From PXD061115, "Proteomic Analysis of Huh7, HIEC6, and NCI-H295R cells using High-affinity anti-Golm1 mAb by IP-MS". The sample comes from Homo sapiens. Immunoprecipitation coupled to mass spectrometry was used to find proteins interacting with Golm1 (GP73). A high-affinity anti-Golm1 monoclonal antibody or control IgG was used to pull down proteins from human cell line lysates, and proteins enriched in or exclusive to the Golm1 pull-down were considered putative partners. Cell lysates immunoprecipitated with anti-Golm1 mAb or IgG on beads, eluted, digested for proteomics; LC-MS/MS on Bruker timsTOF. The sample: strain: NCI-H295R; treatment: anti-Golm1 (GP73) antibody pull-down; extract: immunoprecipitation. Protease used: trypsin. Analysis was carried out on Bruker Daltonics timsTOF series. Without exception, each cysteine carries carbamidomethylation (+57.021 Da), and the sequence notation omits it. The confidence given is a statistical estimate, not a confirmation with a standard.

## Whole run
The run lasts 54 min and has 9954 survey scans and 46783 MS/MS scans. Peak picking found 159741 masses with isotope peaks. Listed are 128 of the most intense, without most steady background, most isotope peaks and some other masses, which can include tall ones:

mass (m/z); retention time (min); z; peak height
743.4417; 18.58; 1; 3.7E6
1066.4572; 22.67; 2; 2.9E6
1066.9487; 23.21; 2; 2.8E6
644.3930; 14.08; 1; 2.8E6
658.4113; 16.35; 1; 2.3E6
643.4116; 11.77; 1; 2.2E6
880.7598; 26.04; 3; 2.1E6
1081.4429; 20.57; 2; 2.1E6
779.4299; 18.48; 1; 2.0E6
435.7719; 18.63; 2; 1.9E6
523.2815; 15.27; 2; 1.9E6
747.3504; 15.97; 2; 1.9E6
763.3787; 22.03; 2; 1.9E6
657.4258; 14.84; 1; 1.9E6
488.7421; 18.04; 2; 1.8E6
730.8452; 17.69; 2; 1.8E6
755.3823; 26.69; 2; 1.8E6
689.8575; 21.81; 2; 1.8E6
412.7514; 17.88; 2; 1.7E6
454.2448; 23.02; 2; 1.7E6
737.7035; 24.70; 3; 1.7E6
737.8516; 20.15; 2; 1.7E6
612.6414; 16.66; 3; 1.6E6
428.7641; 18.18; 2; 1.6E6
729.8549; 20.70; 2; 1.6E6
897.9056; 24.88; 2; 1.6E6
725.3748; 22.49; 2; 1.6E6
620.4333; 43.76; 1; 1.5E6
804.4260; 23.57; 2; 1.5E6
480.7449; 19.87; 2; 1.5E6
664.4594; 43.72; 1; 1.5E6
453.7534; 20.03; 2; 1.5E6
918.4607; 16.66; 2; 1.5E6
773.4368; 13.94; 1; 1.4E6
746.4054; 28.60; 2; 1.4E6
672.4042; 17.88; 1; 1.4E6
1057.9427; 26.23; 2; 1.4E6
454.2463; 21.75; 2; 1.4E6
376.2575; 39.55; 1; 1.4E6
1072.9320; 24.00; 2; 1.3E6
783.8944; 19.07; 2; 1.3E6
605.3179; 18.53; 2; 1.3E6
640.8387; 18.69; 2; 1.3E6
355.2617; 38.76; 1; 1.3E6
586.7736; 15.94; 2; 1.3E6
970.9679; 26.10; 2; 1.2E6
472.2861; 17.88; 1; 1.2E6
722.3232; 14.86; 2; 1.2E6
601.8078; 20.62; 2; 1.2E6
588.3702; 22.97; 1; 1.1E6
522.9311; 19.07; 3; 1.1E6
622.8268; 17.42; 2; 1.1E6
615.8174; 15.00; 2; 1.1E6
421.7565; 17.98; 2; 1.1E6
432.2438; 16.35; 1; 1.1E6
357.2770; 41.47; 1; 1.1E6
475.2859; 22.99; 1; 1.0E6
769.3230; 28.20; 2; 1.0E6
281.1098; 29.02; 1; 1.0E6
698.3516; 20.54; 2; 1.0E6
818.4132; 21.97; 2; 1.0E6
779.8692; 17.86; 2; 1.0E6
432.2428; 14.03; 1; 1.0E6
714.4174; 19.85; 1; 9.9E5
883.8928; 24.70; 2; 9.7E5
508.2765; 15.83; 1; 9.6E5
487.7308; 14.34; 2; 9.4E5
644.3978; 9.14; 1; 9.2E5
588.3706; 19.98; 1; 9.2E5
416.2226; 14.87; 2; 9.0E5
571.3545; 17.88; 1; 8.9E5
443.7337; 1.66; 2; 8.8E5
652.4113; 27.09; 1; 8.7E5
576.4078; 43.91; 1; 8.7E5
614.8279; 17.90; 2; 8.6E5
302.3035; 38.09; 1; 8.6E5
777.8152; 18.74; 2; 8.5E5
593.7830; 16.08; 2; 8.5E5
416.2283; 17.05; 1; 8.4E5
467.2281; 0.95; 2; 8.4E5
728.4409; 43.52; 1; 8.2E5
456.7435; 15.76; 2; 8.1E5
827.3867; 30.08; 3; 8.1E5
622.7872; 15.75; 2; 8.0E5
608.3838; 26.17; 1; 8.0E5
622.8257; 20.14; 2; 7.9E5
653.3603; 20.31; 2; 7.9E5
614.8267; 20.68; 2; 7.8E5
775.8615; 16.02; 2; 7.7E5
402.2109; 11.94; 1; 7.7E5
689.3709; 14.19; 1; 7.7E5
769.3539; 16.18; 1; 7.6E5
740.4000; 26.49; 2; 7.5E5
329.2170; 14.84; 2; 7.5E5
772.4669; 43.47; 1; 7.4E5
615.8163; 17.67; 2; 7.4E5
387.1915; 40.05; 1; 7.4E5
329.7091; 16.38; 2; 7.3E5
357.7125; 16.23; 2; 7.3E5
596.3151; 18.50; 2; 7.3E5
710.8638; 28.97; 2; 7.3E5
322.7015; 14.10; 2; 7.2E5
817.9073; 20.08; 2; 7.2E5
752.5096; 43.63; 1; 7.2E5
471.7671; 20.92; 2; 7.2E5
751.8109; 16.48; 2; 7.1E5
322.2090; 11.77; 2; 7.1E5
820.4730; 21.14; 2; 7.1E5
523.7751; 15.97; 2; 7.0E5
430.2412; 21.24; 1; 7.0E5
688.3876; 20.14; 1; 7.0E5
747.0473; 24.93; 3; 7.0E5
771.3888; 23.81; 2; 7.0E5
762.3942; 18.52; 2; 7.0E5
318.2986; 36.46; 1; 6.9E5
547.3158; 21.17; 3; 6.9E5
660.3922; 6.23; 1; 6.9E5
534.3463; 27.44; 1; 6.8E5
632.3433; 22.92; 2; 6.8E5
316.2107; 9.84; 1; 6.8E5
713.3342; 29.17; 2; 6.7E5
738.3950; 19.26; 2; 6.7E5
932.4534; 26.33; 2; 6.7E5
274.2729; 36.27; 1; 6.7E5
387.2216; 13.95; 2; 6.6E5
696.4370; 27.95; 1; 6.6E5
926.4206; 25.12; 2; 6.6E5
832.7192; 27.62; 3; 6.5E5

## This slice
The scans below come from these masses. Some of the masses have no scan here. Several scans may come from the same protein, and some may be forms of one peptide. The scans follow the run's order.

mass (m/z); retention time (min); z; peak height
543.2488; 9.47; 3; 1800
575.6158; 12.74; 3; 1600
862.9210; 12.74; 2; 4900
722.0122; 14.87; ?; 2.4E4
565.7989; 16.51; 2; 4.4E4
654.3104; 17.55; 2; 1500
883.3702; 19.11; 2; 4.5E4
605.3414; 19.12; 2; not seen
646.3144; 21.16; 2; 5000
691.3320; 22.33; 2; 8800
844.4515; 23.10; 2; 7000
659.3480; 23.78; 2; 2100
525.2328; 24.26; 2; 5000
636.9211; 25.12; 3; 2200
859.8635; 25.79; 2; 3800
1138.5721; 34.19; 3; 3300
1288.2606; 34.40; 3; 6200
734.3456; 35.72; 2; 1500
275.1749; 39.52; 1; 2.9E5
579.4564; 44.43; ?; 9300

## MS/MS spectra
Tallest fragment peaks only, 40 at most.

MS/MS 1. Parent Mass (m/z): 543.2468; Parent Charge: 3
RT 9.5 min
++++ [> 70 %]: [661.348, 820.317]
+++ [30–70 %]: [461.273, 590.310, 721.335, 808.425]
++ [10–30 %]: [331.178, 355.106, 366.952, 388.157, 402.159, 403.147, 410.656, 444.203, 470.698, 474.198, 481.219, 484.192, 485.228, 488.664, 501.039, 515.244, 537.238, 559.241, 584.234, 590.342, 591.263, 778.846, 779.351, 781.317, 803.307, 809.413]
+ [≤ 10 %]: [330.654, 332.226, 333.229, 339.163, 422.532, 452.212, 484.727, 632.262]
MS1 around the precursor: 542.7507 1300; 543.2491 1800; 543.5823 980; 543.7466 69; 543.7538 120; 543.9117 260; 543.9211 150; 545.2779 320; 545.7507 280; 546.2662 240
Annotation: 332.226 -> y3 +GKK, 461.273 -> y4 +E, 590.310 -> y5 +E, 661.348 -> y6 +A, 331.178 -> y6++, 808.425 -> y7 +F, 484.727 -> y8++ +C, 721.335 -> y12++, 778.846 -> y13++ +D, 559.241 -> b5, 820.317 -> b7 +TC, 410.656 -> b7++, 484.192 -> b8++ +F, 584.234 -> b10++ +AE, 591.263 -> y10-NH3++, 537.238 -> p-H2O+++, 779.351 -> y13++ isotope
Candidate sequences:
* ADDKETCFAEEGKK (99%)
From: Albumin (ALB, P02768)

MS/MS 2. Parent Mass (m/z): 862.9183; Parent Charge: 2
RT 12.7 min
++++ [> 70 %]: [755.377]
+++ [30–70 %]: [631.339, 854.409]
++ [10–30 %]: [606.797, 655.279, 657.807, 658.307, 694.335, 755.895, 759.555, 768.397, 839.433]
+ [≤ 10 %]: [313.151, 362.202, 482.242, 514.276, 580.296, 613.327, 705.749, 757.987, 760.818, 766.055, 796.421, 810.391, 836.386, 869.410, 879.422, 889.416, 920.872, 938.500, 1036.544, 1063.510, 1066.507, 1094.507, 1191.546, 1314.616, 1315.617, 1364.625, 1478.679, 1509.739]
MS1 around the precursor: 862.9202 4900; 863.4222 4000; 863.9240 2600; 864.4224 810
Annotation: 362.202 -> y3 +NTK, 631.339 -> y6 +PAT, 768.397 -> y7 +H, 839.433 -> y8 +A, 938.500 -> y9 +V, 606.797 -> y11++ +CN, 1509.739 -> y14 +PVT, 755.377 -> y14++, 313.151 -> b3 +SQP, 1094.507 -> b10, 1191.546 -> b11 +P, 613.327 -> y6-H2O, 810.391 -> y15-H2O++, 655.279 -> b6-H2O, 1066.507 -> a10, 854.409 -> p-NH3++
Candidate sequences:
* SQPVTCNVAHPATNTK (99%)

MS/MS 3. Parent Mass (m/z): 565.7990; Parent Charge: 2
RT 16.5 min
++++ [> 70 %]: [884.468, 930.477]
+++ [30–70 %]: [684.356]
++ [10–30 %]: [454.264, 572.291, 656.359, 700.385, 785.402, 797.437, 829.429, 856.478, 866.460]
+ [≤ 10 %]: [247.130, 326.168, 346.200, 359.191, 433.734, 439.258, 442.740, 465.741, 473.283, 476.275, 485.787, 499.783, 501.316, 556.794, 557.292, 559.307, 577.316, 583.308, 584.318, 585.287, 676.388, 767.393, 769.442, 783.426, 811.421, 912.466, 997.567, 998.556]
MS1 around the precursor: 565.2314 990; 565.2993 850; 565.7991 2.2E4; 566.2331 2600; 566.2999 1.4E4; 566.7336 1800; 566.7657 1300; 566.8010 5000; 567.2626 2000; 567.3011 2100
Annotation: 247.130 -> y2 +LD, 559.307 -> y5 +AIQ, 930.477 -> y8 +EEL, 572.291 -> b5, 884.468 -> b8 +AIQ, 783.426 -> y7-H2O, 912.466 -> y8-H2O, 866.460 -> b8-H2O, 856.478 -> a8, 556.794 -> p-H2O++, 557.292 -> p-NH3++
Candidate sequences:
* LSEELAIQLD (70%)
From: Golgin subfamily A member 4 (GOLGA4, Q13439), if the peptide is right

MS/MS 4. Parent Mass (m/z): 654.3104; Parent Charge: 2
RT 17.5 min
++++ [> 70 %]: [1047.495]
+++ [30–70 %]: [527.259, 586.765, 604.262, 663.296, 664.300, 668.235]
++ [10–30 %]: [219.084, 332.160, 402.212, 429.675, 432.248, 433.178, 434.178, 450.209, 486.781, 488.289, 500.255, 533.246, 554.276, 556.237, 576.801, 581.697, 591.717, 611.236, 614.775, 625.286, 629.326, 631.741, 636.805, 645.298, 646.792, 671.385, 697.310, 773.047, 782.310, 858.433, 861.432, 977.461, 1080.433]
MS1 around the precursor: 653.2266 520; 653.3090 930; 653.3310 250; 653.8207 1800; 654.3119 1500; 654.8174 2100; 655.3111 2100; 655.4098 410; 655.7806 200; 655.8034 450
Annotation: 663.296 -> y5, 861.432 -> y7 +VV, 1047.495 -> y9 +AD, 332.160 -> b3 +LM[Oxidation]A, 645.298 -> p-H2O++
Candidate sequences:
* LM[Oxidation]ADVVEEETR (90%)
From: mRNA-decapping enzyme 1A (DCP1A, Q9NPI6)

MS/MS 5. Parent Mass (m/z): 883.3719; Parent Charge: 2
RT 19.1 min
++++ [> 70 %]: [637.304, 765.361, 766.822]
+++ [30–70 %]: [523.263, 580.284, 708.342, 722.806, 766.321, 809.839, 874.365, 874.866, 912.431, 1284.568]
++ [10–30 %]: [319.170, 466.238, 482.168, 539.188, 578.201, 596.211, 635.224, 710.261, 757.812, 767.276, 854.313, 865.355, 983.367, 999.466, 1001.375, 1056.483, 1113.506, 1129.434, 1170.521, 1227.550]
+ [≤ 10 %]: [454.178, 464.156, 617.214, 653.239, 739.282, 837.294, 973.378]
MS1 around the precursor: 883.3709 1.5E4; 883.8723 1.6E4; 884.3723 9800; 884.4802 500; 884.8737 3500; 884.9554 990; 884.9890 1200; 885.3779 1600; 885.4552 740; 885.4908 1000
Annotation: 319.170 -> y3 +GSR, 466.238 -> y4 +F, 523.263 -> y5 +G, 580.284 -> y6 +G, 637.304 -> y7 +G, 708.342 -> y8 +A, 765.361 -> y9 +G, 912.431 -> y10 +F, 999.466 -> y11 +S, 1056.483 -> y12 +G, 1113.506 -> y13 +G, 1170.521 -> y14 +G, 1227.550 -> y15 +G, 1284.568 -> y16 +G, 722.806 -> y17++ +C, 766.321 -> y18++ +S, 809.839 -> y19++ +S, 482.168 -> b4, 539.188 -> b5 +G, 596.211 -> b6 +G, 653.239 -> b7 +G, 710.261 -> b8 +G, 767.276 -> b9 +G, 854.313 -> b10 +S, 1001.375 -> b11 +F, 1129.434 -> b13 +GA, 757.812 -> y18-NH3++, 464.156 -> b4-H2O, 578.201 -> b6-H2O, 635.224 -> b7-H2O, 983.367 -> b11-H2O, 454.178 -> a4, 739.282 -> a9, 973.378 -> a11, 874.365 -> p-H2O++, 874.866 -> p-NH3++, 766.822 -> y18++ isotope
Candidate sequences:
* FSSCGGGGGSFGAGGGFGSR (99%)
From: Keratin, type II cytoskeletal 1 (KRT1, P04264) (or a close relative), a common contaminant

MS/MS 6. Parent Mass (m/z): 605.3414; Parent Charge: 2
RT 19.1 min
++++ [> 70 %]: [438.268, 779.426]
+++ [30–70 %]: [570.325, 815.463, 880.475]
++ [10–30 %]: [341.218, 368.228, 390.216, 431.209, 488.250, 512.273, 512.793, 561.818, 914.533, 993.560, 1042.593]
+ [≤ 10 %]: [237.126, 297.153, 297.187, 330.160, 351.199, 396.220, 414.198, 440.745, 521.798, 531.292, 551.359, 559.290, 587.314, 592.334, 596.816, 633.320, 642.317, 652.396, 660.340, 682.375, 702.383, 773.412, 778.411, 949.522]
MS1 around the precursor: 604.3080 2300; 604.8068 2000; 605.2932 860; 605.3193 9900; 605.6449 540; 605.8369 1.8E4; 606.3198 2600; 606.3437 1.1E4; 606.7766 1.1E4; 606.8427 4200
Annotation: none made
Candidate sequences: none found

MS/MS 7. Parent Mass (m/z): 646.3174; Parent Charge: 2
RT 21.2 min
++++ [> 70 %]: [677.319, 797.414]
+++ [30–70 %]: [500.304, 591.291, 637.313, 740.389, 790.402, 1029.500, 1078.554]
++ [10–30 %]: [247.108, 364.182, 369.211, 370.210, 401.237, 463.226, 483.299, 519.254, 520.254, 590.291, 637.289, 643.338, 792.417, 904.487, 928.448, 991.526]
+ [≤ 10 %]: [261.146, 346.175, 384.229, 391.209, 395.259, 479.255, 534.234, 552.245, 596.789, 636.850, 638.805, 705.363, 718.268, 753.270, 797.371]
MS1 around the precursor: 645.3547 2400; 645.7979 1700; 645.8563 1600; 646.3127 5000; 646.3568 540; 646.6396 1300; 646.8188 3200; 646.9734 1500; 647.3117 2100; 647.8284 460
Annotation: 261.146 -> y2 +EL, 643.338 -> y5 +PRE, 740.389 -> y6 +P, 797.414 -> y7 +G, 928.448 -> y8 +M, 1029.500 -> y9 +T, 596.789 -> y10++ +Y, 364.182 -> b3 +VYT, 552.245 -> b5 +MG, 346.175 -> b3-H2O, 534.234 -> b5-H2O, 637.313 -> p-H2O++
Candidate sequences:
* VYTMGPPREEL (99%)

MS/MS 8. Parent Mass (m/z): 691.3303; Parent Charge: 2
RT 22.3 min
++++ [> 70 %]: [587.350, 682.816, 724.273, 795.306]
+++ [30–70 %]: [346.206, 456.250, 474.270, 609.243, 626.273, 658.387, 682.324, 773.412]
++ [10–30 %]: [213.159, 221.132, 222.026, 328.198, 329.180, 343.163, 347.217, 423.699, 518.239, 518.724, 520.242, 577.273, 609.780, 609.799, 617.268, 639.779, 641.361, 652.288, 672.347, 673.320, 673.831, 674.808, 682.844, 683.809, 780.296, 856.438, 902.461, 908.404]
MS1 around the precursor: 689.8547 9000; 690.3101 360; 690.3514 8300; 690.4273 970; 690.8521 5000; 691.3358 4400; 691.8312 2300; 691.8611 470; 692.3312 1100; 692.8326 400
Annotation: 346.206 -> y3 +QAK, 474.270 -> y4 +Q, 587.350 -> y5 +L, 658.387 -> y6 +A, 773.412 -> y7 +D, 902.461 -> y8 +E, 609.243 -> b5, 724.273 -> b6 +D, 795.306 -> b7 +A, 908.404 -> b8 +L, 328.198 -> y3-H2O, 329.180 -> y3-NH3, 641.361 -> y6-NH3, 626.273 -> y11-NH3++, 682.324 -> p-H2O++, 682.816 -> p-NH3++
Candidate sequences:
* LNDLEDALQQAK plus an aluminium ion in place of three protons (+23.958 Da), site not determined (90%)
From: Keratin, type II cytoskeletal 1 (KRT1, P04264) (or a close relative), a common contaminant

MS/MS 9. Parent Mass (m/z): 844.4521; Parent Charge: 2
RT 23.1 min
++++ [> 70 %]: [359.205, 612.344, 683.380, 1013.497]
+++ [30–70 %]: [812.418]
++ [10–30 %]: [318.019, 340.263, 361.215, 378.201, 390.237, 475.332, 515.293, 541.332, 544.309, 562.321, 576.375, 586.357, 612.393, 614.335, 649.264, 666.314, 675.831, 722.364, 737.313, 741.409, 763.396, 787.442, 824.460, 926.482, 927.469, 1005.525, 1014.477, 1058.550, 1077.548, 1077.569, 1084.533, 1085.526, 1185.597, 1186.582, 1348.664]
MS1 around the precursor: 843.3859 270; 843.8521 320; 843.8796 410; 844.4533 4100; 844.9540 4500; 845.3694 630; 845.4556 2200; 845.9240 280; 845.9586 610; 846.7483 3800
Annotation: 359.205 -> y3 +PSR, 515.293 -> y5 +GV, 1185.597 -> y12, 1348.664 -> y13 +Y, 340.263 -> b3 +LLI, 666.314 -> y13-NH3++, 722.364 -> y14-H2O++
Candidate sequences:
* LLIYSASN[Ammonia-loss]LQSGVPSR (25%)
* LLIYSASNLQ[Ammonia-loss]SGVPSR (10%)
Positional isomers that this scan does not fully resolve.
From: Probable non-functional immunoglobulinn kappa variable 1-37 (IGKV1-37, A0A075B6S9), if the peptide is right

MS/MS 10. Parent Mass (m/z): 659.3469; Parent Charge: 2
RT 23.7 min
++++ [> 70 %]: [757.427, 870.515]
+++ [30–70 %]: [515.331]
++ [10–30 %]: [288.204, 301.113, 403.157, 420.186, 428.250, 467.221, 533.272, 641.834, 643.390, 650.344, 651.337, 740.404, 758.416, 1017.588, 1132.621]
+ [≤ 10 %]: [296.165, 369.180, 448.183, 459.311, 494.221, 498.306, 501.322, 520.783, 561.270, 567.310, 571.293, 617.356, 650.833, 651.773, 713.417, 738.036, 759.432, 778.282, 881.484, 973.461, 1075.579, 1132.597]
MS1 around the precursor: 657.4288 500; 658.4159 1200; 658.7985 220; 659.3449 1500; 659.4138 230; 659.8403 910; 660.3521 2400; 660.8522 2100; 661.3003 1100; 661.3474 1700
Annotation: 757.427 -> y6, 870.515 -> y7 +L, 1017.588 -> y8 +F, 1132.621 -> y9 +D, 301.113 -> b3 +QGD, 448.183 -> b4 +F, 561.270 -> b5 +L, 740.404 -> y6-NH3, 420.186 -> a4, 533.272 -> a5, 650.344 -> p-H2O++, 650.833 -> p-NH3++, 651.337 -> p-NH3++ isotope
Candidate sequences:
* QGDFLHFLNVK (90%)
From: E3 SUMO-protein ligase KIAA1586 (KIAA1586, Q9HCI6)

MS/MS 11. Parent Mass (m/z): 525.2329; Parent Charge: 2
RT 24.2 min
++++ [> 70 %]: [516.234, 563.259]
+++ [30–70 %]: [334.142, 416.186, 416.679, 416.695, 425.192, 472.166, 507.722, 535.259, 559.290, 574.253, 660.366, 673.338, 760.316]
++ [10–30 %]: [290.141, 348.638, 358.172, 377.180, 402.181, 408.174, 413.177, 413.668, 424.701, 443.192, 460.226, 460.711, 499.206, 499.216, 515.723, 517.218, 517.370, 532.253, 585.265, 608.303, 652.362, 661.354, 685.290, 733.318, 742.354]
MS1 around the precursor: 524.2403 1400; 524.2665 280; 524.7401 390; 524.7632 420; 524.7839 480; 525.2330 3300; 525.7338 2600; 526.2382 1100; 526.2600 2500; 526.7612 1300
Annotation: none made
Candidate sequences: none found

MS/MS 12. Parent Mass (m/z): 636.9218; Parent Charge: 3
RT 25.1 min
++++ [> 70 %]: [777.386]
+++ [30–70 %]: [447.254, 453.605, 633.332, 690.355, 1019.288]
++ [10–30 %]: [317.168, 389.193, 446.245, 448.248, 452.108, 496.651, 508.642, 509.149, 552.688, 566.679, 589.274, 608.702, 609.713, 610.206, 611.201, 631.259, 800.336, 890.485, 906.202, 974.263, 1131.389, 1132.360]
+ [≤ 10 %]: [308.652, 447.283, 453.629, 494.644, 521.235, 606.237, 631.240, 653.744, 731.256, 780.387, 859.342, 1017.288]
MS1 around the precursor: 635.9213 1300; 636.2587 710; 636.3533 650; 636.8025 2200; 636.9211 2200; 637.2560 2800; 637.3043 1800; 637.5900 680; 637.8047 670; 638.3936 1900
Annotation: none made
Candidate sequences: unassigned

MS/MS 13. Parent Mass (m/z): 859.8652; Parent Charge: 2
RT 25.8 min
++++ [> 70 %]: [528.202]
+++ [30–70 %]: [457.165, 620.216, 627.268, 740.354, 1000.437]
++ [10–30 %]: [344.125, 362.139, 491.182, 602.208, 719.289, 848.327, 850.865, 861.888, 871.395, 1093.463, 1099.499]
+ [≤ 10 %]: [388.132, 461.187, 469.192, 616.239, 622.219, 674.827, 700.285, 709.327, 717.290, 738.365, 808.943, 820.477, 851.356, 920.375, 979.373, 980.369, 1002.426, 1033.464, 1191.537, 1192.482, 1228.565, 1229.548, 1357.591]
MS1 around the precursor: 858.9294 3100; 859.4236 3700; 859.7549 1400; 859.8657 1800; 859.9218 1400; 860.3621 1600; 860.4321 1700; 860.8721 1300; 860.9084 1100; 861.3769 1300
Annotation: 457.165 -> y4, 528.202 -> y5 +A, 627.268 -> y6 +V, 740.354 -> y7 +L, 871.395 -> y8 +M, 1000.437 -> y9 +E, 1099.499 -> y10 +V, 1228.565 -> y11 +E, 1357.591 -> y12 +E, 362.139 -> b3 +MTE, 491.182 -> b4 +E, 620.216 -> b5 +E, 719.289 -> b6 +V, 848.327 -> b7 +E, 979.373 -> b8 +M, 1191.537 -> b10 +LV, 344.125 -> b3-H2O, 602.208 -> b5-H2O, 850.865 -> p-H2O++, 851.356 -> p-NH3++, 388.132 -> int EEE, 980.369 -> b8 isotope
Candidate sequences:
* MTEEEVEMLVAGHED (99%)
From: Myosin light polypeptide 6 (MYL6, P60660)

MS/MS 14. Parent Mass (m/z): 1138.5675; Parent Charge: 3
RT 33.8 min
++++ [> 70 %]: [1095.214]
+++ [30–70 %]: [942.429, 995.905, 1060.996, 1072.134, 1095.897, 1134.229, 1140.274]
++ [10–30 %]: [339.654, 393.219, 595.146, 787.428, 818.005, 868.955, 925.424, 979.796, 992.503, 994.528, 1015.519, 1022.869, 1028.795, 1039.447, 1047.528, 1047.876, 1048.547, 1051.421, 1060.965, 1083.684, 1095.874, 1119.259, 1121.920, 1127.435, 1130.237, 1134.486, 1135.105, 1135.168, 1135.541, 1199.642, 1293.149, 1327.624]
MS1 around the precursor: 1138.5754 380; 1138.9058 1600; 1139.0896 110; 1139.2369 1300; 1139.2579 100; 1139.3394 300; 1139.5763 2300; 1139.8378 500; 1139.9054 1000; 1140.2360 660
Annotation: none made
Candidate sequences: no peptide assigned

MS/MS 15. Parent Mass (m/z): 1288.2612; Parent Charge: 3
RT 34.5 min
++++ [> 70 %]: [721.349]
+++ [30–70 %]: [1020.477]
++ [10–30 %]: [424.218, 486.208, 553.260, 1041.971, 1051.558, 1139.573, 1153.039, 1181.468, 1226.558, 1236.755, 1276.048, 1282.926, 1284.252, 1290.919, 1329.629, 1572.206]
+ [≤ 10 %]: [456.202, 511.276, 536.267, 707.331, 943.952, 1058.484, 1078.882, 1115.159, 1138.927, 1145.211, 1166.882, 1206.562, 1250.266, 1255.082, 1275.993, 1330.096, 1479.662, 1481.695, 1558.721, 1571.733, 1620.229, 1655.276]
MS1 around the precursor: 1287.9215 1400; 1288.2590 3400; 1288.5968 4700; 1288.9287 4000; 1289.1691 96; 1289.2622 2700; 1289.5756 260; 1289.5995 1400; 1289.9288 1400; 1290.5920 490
Annotation: 424.218 -> y3 +NYK, 553.260 -> y4 +E, 721.349 -> y6 +PA, 1020.477 -> y9 +NGQ, 1206.562 -> y10 +W, 1558.721 -> b13, 1655.276 -> b28++, 486.208 -> int QWNG
Candidate sequences:
* DKVSLTCMITDFFPEDITVEWQWNGQPAENYK isolated at M+1 (45%)
* DKVSLTCMITDFFPEDITVEWQ[Deamidated]WNGQPAENYK (10%)

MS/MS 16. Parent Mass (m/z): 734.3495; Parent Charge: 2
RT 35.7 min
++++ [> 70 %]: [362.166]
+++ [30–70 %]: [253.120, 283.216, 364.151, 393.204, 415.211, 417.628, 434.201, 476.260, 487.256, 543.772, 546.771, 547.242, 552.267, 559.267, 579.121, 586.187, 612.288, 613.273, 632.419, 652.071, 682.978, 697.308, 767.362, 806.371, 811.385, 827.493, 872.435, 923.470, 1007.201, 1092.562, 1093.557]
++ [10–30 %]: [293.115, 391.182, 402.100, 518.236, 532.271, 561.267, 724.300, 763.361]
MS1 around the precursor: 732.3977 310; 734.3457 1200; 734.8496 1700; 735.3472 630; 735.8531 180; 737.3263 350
Annotation: 253.120 -> y2 +YA, 362.166 -> b3 +DVF, 532.271 -> b5 +LG, 923.470 -> b8 +MFL, 364.151 -> y3-H2O
Candidate sequences:
* DVFLGMFLYEYA (65%)
From: Albumin (ALB, P02768), if the peptide is right

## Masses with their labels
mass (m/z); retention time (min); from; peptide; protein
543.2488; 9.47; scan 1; ADDKETCFAEEGKK; ALB
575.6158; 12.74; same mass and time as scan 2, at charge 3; SQPVTCNVAHPATNTK; -
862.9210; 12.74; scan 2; SQPVTCNVAHPATNTK; -
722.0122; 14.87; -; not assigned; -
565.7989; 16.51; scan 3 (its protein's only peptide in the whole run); LSEELAIQLD (uncertain); GOLGA4, if the peptide is right (rests on one peptide)
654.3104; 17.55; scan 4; LM[Oxidation]ADVVEEETR; DCP1A
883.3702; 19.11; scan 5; FSSCGGGGGSFGAGGGFGSR; KRT1 (or a close relative), a contaminant
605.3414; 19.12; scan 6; not assigned; -
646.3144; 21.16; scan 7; VYTMGPPREEL; -
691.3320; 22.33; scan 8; LNDLEDALQQAK and an aluminium ion in place of three protons (+23.958 Da), position not fixed by the fragments; KRT1 (or a close relative), a contaminant
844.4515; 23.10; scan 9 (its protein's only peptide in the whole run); LLIYSASN[Ammonia-loss]LQSGVPSR (only a guess); IGKV1-37, if the peptide is right (rests on one peptide)
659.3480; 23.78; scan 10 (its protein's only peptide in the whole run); QGDFLHFLNVK; KIAA1586 (rests on one peptide)
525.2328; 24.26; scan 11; not assigned; -
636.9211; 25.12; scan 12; not assigned; -
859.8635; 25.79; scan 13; MTEEEVEMLVAGHED; MYL6
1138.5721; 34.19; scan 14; not assigned; -
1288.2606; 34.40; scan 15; DKVSLTCMITDFFPEDITVEWQWNGQPAENYK isolated at M+1 (only a guess); -
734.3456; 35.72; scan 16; DVFLGMFLYEYA (uncertain); ALB, if the peptide is right
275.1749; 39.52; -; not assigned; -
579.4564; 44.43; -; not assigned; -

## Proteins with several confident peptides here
- Scans 5 and 8: 2 peptides of Keratin, type II cytoskeletal 1 (KRT1, P04264), a common contaminant. These scans cover residues 46-65 and 444-455 of its 644 residues.